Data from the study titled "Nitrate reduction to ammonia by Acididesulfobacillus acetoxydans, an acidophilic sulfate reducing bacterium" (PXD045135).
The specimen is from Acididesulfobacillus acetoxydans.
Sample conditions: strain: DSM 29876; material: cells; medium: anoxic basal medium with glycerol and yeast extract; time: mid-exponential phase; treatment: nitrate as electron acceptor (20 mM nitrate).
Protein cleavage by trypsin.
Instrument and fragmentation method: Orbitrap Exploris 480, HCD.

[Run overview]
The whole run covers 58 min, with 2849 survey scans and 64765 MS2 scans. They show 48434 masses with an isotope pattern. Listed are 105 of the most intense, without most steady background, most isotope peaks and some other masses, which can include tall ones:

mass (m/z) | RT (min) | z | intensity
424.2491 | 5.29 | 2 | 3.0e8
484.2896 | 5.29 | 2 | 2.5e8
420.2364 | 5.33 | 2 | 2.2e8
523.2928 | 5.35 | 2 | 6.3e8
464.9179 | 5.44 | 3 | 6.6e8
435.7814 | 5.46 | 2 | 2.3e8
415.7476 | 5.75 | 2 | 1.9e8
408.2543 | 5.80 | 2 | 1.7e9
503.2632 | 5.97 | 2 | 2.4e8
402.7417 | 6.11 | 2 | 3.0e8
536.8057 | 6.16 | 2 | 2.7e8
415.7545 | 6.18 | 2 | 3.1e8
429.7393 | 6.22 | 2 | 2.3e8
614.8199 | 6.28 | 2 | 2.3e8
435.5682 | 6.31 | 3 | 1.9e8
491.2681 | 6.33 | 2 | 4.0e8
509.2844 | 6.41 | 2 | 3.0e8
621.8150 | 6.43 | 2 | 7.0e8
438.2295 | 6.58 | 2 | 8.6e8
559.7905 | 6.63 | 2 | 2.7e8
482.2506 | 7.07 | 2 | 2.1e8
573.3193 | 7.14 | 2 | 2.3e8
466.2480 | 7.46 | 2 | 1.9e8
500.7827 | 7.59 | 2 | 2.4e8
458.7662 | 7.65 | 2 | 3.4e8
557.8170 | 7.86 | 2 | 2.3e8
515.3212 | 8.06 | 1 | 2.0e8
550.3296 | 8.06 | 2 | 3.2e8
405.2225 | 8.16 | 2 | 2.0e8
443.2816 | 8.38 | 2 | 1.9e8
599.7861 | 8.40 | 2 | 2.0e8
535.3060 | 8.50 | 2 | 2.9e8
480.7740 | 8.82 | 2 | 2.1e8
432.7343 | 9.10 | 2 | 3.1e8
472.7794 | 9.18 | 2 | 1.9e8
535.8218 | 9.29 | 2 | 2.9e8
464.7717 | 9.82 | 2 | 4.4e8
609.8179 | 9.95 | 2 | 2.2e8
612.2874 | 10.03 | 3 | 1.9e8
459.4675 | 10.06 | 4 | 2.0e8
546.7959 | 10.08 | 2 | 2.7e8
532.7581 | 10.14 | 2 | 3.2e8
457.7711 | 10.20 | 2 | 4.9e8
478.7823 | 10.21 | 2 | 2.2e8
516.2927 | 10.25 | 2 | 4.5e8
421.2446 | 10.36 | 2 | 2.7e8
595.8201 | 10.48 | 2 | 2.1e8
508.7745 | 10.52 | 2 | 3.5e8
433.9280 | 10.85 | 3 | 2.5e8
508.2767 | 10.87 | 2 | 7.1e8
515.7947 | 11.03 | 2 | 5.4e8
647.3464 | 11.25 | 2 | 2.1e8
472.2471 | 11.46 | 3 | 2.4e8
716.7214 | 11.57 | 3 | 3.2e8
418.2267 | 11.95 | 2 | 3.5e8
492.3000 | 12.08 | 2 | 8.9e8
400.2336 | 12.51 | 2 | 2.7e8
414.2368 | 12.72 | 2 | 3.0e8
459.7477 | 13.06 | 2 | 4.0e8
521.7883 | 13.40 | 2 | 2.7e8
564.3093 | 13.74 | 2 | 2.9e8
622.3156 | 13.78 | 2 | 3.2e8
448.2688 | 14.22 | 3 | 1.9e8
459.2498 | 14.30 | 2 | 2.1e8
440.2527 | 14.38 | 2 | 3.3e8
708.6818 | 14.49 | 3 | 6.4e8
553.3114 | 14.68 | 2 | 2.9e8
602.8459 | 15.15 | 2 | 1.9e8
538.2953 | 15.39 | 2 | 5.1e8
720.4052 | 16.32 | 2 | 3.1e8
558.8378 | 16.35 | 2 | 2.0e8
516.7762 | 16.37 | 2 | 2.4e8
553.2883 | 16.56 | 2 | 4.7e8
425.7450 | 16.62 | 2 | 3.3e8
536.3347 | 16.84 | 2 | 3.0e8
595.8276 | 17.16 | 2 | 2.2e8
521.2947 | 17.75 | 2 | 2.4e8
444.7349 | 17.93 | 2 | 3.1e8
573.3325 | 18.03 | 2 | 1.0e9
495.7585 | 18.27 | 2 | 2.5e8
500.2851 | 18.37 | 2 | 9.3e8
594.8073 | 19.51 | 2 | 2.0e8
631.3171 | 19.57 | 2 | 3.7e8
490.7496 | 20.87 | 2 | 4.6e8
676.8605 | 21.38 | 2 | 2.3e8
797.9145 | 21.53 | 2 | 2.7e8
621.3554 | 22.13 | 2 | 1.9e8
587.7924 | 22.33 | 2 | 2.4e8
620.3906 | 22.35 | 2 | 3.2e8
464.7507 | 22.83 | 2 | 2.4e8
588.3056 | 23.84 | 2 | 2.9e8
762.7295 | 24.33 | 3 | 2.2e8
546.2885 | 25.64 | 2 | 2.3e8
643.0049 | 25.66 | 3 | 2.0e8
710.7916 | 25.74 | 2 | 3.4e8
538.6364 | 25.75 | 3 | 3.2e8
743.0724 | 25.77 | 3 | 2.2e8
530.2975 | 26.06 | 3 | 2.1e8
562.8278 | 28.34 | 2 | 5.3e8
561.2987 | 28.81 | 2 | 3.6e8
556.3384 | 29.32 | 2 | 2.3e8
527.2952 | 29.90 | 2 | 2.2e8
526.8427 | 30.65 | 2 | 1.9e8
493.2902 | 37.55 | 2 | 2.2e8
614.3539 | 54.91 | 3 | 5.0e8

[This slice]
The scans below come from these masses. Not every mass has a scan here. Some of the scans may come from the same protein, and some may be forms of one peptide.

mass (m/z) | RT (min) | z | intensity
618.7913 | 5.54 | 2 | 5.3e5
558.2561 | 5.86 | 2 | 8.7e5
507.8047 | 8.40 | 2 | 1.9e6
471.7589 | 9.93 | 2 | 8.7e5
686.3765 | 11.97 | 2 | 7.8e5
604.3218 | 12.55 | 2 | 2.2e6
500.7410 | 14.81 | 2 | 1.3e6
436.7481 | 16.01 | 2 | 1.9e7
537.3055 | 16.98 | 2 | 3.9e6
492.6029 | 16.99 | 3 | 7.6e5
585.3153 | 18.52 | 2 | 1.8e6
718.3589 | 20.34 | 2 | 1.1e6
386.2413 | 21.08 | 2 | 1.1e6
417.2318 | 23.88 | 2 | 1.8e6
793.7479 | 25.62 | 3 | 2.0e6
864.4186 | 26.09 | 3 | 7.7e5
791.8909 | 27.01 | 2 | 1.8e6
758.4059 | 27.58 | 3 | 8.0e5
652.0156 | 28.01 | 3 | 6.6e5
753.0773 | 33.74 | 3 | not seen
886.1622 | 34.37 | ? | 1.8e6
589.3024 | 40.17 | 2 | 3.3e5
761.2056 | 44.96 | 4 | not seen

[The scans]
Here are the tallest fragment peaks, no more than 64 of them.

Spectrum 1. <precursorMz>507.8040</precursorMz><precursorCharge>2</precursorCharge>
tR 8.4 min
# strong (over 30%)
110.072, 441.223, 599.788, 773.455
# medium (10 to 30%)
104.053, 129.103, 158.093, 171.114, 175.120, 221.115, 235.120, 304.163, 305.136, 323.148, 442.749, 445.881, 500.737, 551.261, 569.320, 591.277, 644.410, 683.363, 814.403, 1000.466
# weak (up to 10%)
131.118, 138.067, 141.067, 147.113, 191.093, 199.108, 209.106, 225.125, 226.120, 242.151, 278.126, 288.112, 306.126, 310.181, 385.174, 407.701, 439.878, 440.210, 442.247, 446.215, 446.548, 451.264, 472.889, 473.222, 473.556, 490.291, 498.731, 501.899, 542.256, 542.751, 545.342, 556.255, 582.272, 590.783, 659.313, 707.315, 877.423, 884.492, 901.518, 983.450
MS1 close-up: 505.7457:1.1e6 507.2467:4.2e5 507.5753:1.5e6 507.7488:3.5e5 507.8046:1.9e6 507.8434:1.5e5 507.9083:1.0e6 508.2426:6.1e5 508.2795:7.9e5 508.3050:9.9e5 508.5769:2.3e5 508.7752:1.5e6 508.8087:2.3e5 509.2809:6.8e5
Annotation: 129.103 is y1-H2O, 147.113 is y1, 225.125 is b2-NH3, 242.151 is b2, 442.247 is y7-H2O²⁺, 442.749 is y7-NH3²⁺, 451.264 is y7²⁺, 545.342 is y4, 644.410 is y5, 773.455 is y6, 884.492 is y7-NH3, 901.518 is y7
Proposed sequence: IQEVLREK (fairly confident)
Protein: Probable butyrate kinase (buk, A0A8S0WVZ8)

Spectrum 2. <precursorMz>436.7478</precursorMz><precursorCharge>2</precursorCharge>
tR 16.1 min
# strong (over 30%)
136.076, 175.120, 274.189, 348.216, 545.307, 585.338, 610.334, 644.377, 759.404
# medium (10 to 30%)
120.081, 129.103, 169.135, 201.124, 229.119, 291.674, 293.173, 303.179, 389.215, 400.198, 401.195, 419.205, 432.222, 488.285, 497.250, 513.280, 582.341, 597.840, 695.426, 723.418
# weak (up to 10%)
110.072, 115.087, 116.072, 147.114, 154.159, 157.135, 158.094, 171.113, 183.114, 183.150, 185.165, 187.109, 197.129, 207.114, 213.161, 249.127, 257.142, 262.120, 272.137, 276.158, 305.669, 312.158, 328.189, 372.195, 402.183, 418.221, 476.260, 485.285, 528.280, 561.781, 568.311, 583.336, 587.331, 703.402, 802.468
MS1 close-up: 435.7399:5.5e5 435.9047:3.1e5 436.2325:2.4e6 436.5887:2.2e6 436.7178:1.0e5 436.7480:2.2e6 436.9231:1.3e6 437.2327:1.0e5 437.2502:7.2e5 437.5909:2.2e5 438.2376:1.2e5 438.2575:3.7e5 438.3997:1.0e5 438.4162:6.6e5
Annotation: 158.094 is y1-NH3, 175.120 is y1, 201.124 is a2, 229.119 is b2, 303.179 is y2, 328.189 is b3, 432.222 is y3, 528.280 is y4-NH3, 545.307 is y4, 644.377 is y5, 759.404 is y6
Proposed sequence: LDVLEQR (confident)
Protein: Asparagine--tRNA ligase (asnS, A0A8S0VW59)
Likely also present: IGGREPIPVDVR, 3+, precursor 436.59. Ions: 171.113 is b2, 274.189 is y2, 389.215 is y3, 488.285 is y4, 513.280 is b5, 585.338 is y5, 610.334 is b6, 723.418 is b7

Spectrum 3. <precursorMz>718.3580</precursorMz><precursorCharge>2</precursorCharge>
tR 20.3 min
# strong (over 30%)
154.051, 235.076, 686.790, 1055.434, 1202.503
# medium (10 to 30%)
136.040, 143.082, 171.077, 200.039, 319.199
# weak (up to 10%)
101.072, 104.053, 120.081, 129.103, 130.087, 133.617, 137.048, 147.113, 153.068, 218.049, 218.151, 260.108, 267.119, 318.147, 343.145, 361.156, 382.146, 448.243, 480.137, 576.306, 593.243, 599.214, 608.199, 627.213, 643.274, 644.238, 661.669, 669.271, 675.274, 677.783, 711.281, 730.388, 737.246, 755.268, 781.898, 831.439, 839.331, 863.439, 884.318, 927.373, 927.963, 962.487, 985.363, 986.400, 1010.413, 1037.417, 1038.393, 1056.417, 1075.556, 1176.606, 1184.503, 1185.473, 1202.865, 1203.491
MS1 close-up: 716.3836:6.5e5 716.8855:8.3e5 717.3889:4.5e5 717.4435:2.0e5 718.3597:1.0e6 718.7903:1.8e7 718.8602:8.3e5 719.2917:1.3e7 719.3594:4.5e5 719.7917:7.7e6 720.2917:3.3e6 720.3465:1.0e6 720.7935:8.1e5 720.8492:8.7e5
Annotation: 101.072 is immonium Q, 104.053 is immonium M, 260.108 is b2, 343.145 is b3-H2O, 361.156 is b3, 730.388 is y7, 831.439 is y8, 962.487 is y9, 1075.556 is y10, 1176.606 is y11
Proposed sequence: MQTLMTGNEAIAR (fairly confident)
Protein: Indolepyruvate oxidoreductase subunit IorA (DEACI_1777, A0A8S0WN83)

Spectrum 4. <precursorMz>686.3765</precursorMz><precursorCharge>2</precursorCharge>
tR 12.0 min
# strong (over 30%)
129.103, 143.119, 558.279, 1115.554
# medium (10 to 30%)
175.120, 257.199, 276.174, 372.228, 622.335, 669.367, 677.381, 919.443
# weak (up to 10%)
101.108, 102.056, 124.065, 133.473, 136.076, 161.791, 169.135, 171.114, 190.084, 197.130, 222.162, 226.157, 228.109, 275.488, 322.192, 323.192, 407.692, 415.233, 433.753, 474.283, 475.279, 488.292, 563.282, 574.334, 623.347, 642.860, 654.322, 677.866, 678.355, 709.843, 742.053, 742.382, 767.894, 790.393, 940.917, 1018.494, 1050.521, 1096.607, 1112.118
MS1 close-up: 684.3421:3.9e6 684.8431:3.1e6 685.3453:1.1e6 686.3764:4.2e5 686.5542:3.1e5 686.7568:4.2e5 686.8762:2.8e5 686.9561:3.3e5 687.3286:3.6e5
Annotation: 101.108 is a1, 102.056 is immonium E, 169.135 is internal PV-CO, 175.120 is y1, 197.130 is internal PV, 226.157 is internal KP, 257.199 is b2, 474.283 is y3, 558.279 is y9²⁺, 622.335 is y10²⁺, 677.381 is p-H2O²⁺, 677.866 is p-NH3²⁺, 790.393 is y6, 919.443 is y7, 1018.494 is y8, 1115.554 is y9
Proposed sequence: KKPVENSDLWR (confident)
Protein: Ribonuclease H (rnhA, A0A8S0W4J3)

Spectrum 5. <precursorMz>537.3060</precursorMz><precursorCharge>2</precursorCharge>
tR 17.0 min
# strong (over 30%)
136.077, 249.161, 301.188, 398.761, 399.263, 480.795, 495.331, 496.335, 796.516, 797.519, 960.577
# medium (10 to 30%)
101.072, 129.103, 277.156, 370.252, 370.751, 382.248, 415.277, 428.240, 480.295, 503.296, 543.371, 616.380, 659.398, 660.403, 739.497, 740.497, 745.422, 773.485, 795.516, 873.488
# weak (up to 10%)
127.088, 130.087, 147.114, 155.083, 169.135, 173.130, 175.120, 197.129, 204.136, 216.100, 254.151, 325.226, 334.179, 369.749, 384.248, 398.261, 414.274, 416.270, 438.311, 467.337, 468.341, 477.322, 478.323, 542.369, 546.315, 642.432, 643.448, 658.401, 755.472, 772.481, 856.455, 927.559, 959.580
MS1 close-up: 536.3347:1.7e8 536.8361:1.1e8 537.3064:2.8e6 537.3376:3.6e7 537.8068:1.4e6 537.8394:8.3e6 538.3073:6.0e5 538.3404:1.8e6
Annotation: 101.072 is immonium Q, 173.130 is a2, 175.120 is y1, 301.188 is a3, 428.240 is y7-H2O²⁺, 503.296 is y4, 616.380 is y5, 745.422 is y6, 856.455 is y7-NH3, 873.488 is y7
Proposed sequence: LSQELSQLR (fairly confident)
Protein: histidine kinase (DEACI_2520, A0A8S0X5Q2)
Likely also present: IYGPVKLPGK, 2+, precursor 536.33. Ions: 147.114 is y1, 204.136 is y2, 277.156 is b2, 334.179 is b3, 414.274 is y4, 542.369 is y5, 795.516 is y8

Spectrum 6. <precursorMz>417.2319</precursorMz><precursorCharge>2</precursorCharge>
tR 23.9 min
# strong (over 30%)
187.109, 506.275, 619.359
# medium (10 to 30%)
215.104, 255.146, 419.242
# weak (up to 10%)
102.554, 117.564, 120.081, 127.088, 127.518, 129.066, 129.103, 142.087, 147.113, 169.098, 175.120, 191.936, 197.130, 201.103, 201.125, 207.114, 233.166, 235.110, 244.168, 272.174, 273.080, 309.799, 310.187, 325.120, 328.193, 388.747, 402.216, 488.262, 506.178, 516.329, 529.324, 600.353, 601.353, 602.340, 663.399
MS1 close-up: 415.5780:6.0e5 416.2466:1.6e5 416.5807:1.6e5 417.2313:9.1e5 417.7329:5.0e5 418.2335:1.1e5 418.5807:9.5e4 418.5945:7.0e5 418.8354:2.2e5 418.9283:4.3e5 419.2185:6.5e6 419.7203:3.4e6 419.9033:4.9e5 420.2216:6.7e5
Annotation: 120.081 is immonium F, 175.120 is y1, 187.109 is a2, 201.125 is internal IS, 207.114 is internal SF-CO, 215.104 is b2, 235.110 is internal SF, 255.146 is y2-NH3, 272.174 is y2, 310.187 is y5²⁺, 328.193 is b3, 402.216 is y3-NH3, 419.242 is y3, 488.262 is y4-H2O, 506.275 is y4, 601.353 is y5-H2O, 602.340 is y5-NH3, 619.359 is y5
Proposed sequence: DVISFPR (confident)
Protein: Asparagine--tRNA ligase (asnS, A0A8S0VW59)

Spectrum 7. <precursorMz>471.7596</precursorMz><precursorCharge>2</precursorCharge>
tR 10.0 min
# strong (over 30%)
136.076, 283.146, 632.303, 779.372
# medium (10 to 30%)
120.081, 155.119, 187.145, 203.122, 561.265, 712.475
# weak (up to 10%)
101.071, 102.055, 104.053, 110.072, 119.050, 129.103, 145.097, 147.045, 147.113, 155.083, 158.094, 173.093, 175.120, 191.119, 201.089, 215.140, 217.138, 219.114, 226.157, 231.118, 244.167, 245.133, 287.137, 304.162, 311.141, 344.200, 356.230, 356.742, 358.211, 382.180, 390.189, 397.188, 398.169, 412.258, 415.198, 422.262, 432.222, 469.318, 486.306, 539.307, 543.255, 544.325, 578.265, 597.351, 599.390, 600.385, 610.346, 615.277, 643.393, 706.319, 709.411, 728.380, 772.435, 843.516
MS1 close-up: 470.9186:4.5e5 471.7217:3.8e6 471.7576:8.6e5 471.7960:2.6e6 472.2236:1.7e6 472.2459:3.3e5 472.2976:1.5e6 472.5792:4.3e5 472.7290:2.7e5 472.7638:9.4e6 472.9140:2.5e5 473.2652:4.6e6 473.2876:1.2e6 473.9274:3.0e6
Annotation: 101.071 is immonium Q, 104.053 is immonium M, 129.103 is y1-H2O, 147.113 is y1, 187.145 is a2, 215.140 is b2, 226.157 is y2-H2O, 244.167 is y2, 412.258 is y4, 728.380 is y7, 779.372 is b8-NH3
Proposed sequence: TLMGQPAPK (fairly confident)
Protein: Indolepyruvate oxidoreductase subunit IorA (DEACI_1777, A0A8S0WN83)
Likely also present: YFAEQER, 2+, precursor 471.72. Ions: 175.120 is y1, 304.162 is y2, 311.141 is b2, 382.180 is b3, 432.222 is y3, 561.265 is y4, 632.303 is y5

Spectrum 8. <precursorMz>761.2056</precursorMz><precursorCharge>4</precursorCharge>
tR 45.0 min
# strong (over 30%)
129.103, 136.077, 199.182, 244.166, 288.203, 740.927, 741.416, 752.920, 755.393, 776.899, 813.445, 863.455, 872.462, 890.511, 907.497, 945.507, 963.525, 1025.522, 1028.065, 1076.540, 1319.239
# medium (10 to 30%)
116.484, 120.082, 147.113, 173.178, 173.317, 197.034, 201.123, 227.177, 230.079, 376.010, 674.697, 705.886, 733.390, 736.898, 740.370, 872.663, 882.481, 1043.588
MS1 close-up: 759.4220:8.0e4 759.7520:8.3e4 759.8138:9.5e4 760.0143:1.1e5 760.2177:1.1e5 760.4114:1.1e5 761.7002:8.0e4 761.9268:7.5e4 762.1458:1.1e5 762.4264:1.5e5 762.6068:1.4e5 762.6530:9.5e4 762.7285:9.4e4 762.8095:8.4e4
Annotation: none made
Proposed sequence: unassigned

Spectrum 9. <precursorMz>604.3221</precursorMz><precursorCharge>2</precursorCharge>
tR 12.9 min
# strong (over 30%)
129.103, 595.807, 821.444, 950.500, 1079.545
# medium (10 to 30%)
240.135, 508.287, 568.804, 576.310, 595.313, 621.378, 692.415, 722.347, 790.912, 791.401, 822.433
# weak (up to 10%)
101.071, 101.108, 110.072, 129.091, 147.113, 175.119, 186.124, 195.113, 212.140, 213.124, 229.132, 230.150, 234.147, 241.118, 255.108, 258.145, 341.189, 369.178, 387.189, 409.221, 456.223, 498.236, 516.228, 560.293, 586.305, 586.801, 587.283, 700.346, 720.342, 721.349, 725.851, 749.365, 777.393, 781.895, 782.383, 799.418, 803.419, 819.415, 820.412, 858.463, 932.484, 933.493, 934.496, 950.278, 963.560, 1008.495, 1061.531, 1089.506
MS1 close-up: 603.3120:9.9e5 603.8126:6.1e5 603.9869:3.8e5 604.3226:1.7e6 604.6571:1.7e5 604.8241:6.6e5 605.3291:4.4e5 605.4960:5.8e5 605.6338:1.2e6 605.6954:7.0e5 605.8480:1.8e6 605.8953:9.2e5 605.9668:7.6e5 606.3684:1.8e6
Annotation: 101.108 is a1, 229.132 is y2-NH3, 230.150 is a2, 240.135 is b2-H2O, 241.118 is b2-NH3, 258.145 is b2, 369.178 is b3-H2O, 387.189 is b3, 409.221 is y3, 508.287 is y4, 516.228 is b4, 595.313 is p-H2O²⁺, 595.807 is p-NH3²⁺, 621.378 is y5, 692.415 is y6, 700.346 is b6, 782.383 is b7-NH3, 799.418 is b7, 821.444 is y7, 932.484 is y8-H2O, 950.500 is y8, 1061.531 is y9-H2O, 1079.545 is y9
Proposed sequence: KEEEALVYRA (confident)
Protein: Probable butyrate kinase (buk, A0A8S0WVZ8)

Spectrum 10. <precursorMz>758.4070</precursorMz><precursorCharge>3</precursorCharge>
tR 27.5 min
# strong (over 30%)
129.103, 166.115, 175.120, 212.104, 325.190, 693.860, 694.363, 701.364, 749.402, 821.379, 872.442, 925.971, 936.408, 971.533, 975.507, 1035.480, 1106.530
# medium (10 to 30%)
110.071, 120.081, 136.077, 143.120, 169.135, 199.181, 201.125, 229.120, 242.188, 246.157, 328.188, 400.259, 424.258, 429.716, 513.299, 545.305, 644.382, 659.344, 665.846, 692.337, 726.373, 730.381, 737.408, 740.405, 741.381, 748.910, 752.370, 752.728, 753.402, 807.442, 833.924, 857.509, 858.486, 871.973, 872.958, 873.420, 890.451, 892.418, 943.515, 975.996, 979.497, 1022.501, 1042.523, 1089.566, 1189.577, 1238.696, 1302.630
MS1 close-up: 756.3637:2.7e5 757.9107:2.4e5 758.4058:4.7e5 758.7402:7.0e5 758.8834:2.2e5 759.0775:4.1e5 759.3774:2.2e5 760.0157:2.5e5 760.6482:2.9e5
Annotation: 136.077 is immonium Y, 175.120 is y1, 242.188 is b2, 246.157 is y2, 328.188 is internal IVD, 545.305 is y5, 644.382 is b6, 659.344 is internal PAYIVD, 692.337 is y6, 752.728 is p-NH3³⁺, 821.379 is y7, 936.408 is y8, 1035.480 is y9, 1042.523 is y10-CH4SO, 1106.530 is y10, 1238.696 is b12, 1302.630 is y12
Proposed sequence: IKAPAYIVDPVAVDEM[+15.9949]EAVAR (confident)
Protein: Probable butyrate kinase (buk, A0A8S0WVZ8)

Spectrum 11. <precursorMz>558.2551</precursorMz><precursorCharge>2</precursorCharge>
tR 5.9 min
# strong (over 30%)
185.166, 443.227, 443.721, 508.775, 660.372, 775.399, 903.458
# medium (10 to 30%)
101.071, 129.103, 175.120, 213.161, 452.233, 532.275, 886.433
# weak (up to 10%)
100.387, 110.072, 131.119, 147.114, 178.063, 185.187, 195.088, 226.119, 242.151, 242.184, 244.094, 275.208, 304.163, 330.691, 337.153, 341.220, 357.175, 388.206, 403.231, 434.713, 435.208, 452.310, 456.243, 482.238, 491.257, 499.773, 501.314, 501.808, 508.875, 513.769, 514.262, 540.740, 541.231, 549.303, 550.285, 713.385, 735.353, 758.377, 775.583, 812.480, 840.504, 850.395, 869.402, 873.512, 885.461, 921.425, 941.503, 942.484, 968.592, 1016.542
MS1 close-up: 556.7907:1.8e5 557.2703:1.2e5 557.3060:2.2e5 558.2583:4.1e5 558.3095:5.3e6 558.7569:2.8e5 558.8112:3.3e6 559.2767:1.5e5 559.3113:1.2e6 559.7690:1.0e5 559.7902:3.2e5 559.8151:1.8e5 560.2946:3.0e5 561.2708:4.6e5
Annotation: 110.072 is immonium H, 175.120 is y1, 195.088 is b2, 550.285 is y4, 735.353 is y6, 850.395 is y7, 921.425 is y8
Proposed sequence: GHADNAFNNR (fairly confident)
Protein: Ribonuclease H (rnhA, A0A8S0W4J3)
Likely also present: VIQDKEVER, 2+, precursor 558.31. Ions: 213.161 is b2, 304.163 is y2, 341.220 is b3, 403.231 is y3, 532.275 is y4, 660.372 is y5, 713.385 is b6, 775.399 is y6, 903.458 is y7, 941.503 is b8, 1016.542 is y8

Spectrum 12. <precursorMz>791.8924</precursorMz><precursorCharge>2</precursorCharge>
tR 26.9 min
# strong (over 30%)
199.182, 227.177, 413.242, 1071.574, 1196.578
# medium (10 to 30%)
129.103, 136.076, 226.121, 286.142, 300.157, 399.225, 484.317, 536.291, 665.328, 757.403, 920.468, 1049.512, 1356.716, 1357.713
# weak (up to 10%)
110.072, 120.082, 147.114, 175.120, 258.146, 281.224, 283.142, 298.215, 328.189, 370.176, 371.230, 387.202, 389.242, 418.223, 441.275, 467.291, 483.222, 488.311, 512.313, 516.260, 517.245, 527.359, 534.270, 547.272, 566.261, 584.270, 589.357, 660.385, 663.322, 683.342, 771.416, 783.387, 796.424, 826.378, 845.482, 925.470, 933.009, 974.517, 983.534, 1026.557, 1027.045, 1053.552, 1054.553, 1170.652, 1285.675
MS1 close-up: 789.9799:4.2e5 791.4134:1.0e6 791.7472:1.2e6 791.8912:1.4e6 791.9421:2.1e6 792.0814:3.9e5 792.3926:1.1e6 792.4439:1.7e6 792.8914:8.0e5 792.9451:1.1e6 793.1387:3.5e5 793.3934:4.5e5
Annotation: 120.082 is immonium F, 136.076 is immonium Y, 175.120 is y1, 370.176 is b4-NH3, 387.202 is b4, 418.223 is y3, 516.260 is b5-H2O, 517.245 is b5-NH3, 534.270 is b5, 547.272 is y4, 757.403 is y6, 826.378 is b7, 920.468 is y7, 1049.512 is y8, 1196.578 is y9
Proposed sequence: SGNKFEYPIEWGR (confident)
Protein: Asparagine--tRNA ligase (asnS, A0A8S0VW59)

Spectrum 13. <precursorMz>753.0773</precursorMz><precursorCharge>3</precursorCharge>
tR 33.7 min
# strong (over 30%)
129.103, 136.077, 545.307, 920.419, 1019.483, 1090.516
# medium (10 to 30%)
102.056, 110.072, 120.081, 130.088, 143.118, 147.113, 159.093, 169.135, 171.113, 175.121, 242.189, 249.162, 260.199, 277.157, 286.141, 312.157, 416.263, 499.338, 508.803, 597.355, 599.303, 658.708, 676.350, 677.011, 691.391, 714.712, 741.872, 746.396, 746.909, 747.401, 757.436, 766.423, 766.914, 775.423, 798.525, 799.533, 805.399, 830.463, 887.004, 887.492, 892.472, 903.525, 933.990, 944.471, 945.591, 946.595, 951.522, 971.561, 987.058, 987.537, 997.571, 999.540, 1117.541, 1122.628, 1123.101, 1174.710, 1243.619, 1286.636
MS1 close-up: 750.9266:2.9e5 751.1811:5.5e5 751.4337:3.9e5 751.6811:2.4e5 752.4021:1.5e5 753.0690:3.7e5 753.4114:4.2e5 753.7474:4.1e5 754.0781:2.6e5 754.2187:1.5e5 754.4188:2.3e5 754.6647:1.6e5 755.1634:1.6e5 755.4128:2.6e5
Against scan 10, this peptide measures about 15.99 Da lighter. Shared peaks include scan 10's b2, y1 and y5. Shifted by that mass: scan 10's y6 to 676.350, y7 to 805.399, y8 to 920.419, y9 to 1019.483, y12 to 1286.636.
Annotation: 102.056 is immonium E, 136.077 is immonium Y, 175.121 is y1, 242.189 is b2, 286.141 is internal AVD, 312.157 is internal VDP, 416.263 is y4, 545.307 is y5, 676.350 is y6, 741.872 is y14-H2O²⁺, 747.401 is p-NH3³⁺, 805.399 is y7, 920.419 is y8, 971.561 is b9, 1019.483 is y9, 1090.516 is y10, 1286.636 is y12
Proposed sequence: IKAPAYIVDPVAVDEMEAVAR (confident)
Protein: Probable butyrate kinase (buk, A0A8S0WVZ8)

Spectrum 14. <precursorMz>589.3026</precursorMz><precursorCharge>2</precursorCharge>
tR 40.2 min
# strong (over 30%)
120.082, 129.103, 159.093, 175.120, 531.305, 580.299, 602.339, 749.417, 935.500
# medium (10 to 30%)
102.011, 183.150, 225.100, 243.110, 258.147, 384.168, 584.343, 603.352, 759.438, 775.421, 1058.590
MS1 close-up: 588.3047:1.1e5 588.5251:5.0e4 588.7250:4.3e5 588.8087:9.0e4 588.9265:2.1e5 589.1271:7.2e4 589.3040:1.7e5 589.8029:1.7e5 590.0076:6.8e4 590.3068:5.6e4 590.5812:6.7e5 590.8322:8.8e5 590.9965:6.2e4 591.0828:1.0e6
Annotation: 120.082 is immonium F, 159.093 is immonium W, 175.120 is y1, 225.100 is b2-H2O, 243.110 is b2, 531.305 is y4, 580.299 is p-H2O²⁺, 602.339 is y5, 749.417 is y6, 935.500 is y7
Proposed sequence: QNWFAGWLR (confident)
Protein: Ribonuclease H (rnhA, A0A8S0W4J3)

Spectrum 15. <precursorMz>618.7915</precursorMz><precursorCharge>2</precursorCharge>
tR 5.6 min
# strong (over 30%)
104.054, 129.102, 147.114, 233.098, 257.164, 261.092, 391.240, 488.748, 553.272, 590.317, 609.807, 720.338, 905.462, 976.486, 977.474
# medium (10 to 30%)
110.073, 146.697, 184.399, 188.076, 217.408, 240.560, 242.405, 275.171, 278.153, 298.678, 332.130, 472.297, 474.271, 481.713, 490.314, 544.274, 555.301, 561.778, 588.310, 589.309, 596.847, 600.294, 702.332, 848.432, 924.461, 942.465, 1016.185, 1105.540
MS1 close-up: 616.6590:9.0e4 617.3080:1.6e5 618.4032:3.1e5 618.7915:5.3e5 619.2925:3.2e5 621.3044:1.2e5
Annotation: 104.054 is immonium M, 129.102 is y1-H2O, 147.114 is y1, 233.098 is a2, 257.164 is y2-H2O, 261.092 is b2, 275.171 is y2, 332.130 is b3, 474.271 is y4, 481.713 is b9²⁺, 488.748 is y9²⁺, 544.274 is y10-H2O²⁺, 553.272 is y10²⁺, 702.332 is y6-H2O, 720.338 is y6, 848.432 is y7, 905.462 is y8, 976.486 is y9, 1105.540 is y10
Proposed sequence: MEAGKMDQAQK (confident)
Protein: Interconverting Keto-and Enol-Groups (DEACI_1564, A0A8S0W887)

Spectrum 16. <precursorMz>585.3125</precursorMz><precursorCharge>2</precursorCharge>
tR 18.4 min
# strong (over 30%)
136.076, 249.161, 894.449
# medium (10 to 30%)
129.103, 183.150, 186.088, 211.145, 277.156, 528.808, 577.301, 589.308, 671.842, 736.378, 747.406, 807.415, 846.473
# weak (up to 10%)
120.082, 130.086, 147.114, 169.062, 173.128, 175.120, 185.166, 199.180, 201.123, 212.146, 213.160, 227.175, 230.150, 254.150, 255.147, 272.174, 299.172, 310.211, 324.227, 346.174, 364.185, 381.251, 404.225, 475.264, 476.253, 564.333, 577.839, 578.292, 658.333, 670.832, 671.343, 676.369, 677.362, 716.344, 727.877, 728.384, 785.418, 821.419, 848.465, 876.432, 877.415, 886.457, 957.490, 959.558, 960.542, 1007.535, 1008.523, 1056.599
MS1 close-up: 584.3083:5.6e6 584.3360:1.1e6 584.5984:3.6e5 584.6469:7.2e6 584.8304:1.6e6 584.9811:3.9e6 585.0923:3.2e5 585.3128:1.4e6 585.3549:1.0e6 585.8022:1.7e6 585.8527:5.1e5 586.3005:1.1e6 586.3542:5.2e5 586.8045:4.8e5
Annotation: none made
Proposed sequence: unknown
A peptide near this m/z would explain some peaks: YLSAFNAQTR, 2+, precursor 585.80. Ions: 175.120 is y1, 277.156 is b2, 364.185 is b3, 404.225 is y3, 475.264 is y4, 589.308 is y5, 736.378 is y6, 807.415 is y7, 894.449 is y8

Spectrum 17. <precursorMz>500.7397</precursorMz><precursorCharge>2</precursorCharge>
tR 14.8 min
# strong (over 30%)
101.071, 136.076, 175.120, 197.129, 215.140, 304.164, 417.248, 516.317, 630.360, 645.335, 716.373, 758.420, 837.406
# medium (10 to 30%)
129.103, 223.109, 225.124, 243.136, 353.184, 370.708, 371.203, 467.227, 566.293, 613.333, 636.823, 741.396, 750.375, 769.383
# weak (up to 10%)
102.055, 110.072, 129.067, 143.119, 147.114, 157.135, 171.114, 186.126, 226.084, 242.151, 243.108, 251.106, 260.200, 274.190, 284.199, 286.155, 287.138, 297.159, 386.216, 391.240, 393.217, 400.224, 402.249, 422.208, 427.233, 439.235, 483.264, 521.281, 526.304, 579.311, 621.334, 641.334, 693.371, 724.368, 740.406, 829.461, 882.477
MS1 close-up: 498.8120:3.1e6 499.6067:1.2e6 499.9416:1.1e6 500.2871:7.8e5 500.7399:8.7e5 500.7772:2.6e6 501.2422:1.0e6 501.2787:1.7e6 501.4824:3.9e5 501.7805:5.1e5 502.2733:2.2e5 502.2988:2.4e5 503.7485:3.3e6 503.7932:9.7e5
Annotation: 102.055 is immonium E, 129.103 is y1-H2O, 136.076 is immonium Y, 147.114 is y1, 223.109 is a2, 251.106 is b2, 260.200 is y2, 391.240 is y3, 621.334 is y5, 750.375 is y6, 837.406 is y7
Proposed sequence: YSETEMLK (fairly confident)
Protein: Probable butyrate kinase (buk, A0A8S0WVZ8)
Likely also present: GLIAGADVQR, 2+, precursor 500.29. Ions: 171.114 is b2, 175.120 is y1, 284.199 is b3, 402.249 is y3, 645.335 is y6, 716.373 is y7, 829.461 is y8

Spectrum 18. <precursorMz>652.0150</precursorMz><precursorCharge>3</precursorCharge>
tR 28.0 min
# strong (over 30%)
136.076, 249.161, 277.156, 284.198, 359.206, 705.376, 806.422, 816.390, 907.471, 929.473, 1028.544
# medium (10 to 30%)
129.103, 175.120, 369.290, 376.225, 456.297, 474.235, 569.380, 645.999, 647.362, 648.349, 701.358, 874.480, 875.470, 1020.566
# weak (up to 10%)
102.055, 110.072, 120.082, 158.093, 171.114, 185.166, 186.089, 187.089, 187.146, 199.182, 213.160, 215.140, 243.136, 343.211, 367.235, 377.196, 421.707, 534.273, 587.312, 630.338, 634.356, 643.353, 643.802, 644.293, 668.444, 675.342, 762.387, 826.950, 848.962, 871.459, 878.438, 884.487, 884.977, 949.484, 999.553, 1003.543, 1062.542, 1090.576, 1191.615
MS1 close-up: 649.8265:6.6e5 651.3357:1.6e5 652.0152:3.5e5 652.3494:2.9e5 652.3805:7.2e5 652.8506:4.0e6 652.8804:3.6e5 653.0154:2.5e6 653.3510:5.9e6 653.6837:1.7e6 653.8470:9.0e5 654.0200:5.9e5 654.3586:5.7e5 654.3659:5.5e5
Annotation: 110.072 is immonium H, 120.082 is immonium F, 158.093 is y1-NH3, 175.120 is y1, 343.211 is y3, 421.707 is b7²⁺, 456.297 is y4, 569.380 is y5, 643.802 is b11²⁺, 668.444 is y6, 806.422 is b14²⁺, 848.962 is y15²⁺, 999.553 is y9
Proposed sequence: AWKFGHDIDTDVIIPAR (confident)
Protein: 3-isopropylmalate dehydratase small subunit (leuD, A0A8S0W3G7)
Likely also present: LGLITTGGTIAMR, 2+, precursor 652.38. Ions: 171.114 is b2, 284.198 is b3, 377.196 is y3, 705.376 is y7, 907.471 is y9, 1020.566 is y10

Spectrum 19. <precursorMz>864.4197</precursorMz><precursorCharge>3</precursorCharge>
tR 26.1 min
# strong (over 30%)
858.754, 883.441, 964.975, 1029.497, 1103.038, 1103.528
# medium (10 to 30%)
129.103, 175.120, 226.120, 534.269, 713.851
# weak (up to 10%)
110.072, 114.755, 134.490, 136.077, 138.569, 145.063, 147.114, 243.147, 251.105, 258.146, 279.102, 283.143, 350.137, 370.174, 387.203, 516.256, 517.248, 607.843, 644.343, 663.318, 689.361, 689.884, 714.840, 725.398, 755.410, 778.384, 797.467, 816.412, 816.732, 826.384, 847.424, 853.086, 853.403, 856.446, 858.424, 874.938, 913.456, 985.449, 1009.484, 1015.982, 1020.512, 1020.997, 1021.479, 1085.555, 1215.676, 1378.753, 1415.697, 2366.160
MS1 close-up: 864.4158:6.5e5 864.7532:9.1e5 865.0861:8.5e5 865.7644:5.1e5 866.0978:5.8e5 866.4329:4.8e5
Relative to scan 12, this peptide measures about 1008.47 Da heavier. Shared peaks include that scan's b4, b5, b7 and y1.
Annotation: 110.072 is immonium H, 136.077 is immonium Y, 145.063 is b2, 175.120 is y1, 243.147 is internal NK, 370.174 is b4-NH3, 387.203 is b4, 516.256 is b5-H2O, 517.248 is b5-NH3, 534.269 is b5, 663.318 is b6, 713.851 is y11²⁺, 778.384 is y12²⁺, 826.384 is b7, 858.424 is p-H2O³⁺, 858.754 is p-NH3³⁺, 874.938 is y14-NH3²⁺, 883.441 is y14²⁺, 964.975 is y15²⁺, 1009.484 is y8-H2O, 1020.997 is y16-NH3²⁺, 1029.497 is y16²⁺, 1103.038 is y17²⁺
Proposed sequence: SGNKFEYPIEWGRDLQTEHER (fairly confident)
Protein: Asparagine--tRNA ligase (asnS, A0A8S0VW59)

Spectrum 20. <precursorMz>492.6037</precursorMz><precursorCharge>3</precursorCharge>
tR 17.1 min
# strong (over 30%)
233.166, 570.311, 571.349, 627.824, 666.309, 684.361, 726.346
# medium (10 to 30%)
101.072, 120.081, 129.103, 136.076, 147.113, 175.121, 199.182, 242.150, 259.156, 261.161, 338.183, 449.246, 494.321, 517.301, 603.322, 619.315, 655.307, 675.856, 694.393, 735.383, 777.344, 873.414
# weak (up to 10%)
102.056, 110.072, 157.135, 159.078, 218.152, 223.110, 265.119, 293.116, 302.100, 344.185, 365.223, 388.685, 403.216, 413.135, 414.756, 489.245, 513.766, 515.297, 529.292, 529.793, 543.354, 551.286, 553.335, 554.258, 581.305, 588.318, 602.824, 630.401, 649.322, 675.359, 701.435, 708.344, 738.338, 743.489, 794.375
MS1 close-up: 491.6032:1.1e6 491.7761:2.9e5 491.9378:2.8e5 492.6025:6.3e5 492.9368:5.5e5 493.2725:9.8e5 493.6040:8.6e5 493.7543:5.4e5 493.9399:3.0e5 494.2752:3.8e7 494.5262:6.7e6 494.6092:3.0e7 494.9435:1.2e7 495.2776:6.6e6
Annotation: 102.056 is immonium E, 120.081 is immonium F, 159.078 is b2, 175.121 is y1, 515.297 is y5, 529.292 is y10²⁺, 529.793 is y10²⁺ isotope, 602.824 is y11²⁺
Proposed sequence: TGIFLEDGKTAPAR (fairly confident)
Protein: Pseudouridine synthase (DEACI_2577, A0A8S0Y3G9)

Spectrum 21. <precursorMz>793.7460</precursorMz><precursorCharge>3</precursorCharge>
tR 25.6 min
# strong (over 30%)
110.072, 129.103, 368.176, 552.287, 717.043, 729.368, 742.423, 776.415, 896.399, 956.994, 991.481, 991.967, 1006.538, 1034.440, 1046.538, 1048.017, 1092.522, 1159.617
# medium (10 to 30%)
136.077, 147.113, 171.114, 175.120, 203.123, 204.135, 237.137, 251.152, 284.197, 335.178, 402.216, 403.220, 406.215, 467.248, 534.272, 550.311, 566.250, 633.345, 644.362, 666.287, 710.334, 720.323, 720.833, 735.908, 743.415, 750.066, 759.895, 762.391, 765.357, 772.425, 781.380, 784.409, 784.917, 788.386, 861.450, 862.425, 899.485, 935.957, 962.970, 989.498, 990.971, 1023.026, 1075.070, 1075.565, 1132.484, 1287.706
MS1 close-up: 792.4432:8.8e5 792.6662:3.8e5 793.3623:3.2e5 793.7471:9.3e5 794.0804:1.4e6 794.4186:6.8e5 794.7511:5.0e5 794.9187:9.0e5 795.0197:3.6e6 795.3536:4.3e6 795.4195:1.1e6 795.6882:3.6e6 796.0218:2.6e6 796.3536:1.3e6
Annotation: 110.072 is immonium H, 129.103 is y1-H2O, 147.113 is y1, 171.114 is internal IG, 203.123 is a2, 204.135 is y2, 237.137 is internal VH, 335.178 is y3, 368.176 is b3, 406.215 is y4, 467.248 is b4, 534.272 is y5, 633.345 is y6, 644.362 is y12²⁺, 710.334 is b6, 717.043 is y20³⁺, 742.423 is y14²⁺, 750.066 is y21³⁺, 759.895 is b14²⁺, 762.391 is y7, 781.380 is b7, 861.450 is y8, 896.399 is b8, 899.485 is y17²⁺, 956.994 is y18²⁺, 989.498 is y9, 1006.538 is y19²⁺, 1023.026 is b19²⁺, 1046.538 is y10, 1075.070 is y20²⁺, 1075.565 is y20²⁺ isotope, 1092.522 is b10, 1159.617 is y11, 1287.706 is y12
Proposed sequence: MVHVDQADPVKIGQVEVQAMGK (confident)
Protein: Rhamnose ABC transporter, rhamnose-binding protein (DEACI_1981, A0A8S0Y2X0)

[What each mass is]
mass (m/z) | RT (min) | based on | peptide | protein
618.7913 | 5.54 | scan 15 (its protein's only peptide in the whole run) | MEAGKMDQAQK | Interconverting Keto-and Enol-Groups (A0A8S0W887) (rests on one peptide)
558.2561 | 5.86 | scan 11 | GHADNAFNNR | rnhA
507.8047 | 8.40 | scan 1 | IQEVLREK | buk
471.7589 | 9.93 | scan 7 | TLMGQPAPK | Indolepyruvate oxidoreductase subunit IorA (A0A8S0WN83)
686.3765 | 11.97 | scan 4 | KKPVENSDLWR | rnhA
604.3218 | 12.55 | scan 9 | KEEEALVYRA | buk
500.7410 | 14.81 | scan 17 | YSETEMLK | buk
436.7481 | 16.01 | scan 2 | LDVLEQR | asnS
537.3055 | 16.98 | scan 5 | LSQELSQLR | histidine kinase (A0A8S0X5Q2)
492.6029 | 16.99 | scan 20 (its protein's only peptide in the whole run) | TGIFLEDGKTAPAR | Pseudouridine synthase (A0A8S0Y3G9) (rests on one peptide)
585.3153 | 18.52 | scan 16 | not assigned | -
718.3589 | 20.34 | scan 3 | MQTLMTGNEAIAR | Indolepyruvate oxidoreductase subunit IorA (A0A8S0WN83)
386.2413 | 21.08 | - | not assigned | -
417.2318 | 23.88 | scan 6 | DVISFPR | asnS
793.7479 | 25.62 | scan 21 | MVHVDQADPVKIGQVEVQAMGK | Rhamnose ABC transporter, rhamnose-binding protein (A0A8S0Y2X0)
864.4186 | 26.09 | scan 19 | SGNKFEYPIEWGRDLQTEHER | asnS
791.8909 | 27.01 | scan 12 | SGNKFEYPIEWGR | asnS
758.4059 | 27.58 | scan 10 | IKAPAYIVDPVAVDEM[+15.9949]EAVAR | buk
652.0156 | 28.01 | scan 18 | AWKFGHDIDTDVIIPAR | leuD
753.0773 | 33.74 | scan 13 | IKAPAYIVDPVAVDEMEAVAR | buk
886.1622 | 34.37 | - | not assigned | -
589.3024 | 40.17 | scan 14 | QNWFAGWLR | rnhA
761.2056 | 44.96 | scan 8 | not assigned | -

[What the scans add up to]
- Scans 1, 9, 10, 13 and 17: 4 peptides of Probable butyrate kinase (buk, A0A8S0WVZ8). These scans cover residues 89-96, 155-175, 266-273 and 381-390 of its 390 residues.
- Scans 2, 6, 12 and 19: 4 peptides of Asparagine--tRNA ligase (asnS, A0A8S0VW59). These scans cover residues 320-340, 397-403 and 450-456 of its 463 residues.
- Scans 3 and 7: 2 peptides of Indolepyruvate oxidoreductase subunit IorA (DEACI_1777, A0A8S0WN83). These scans cover residues 1-13 and 452-460 of its 575 residues.
- Scans 4, 11 and 14: 3 peptides of Ribonuclease H (rnhA, A0A8S0W4J3). These scans cover residues 80-88, 96-106 and 124-133 of its 150 residues.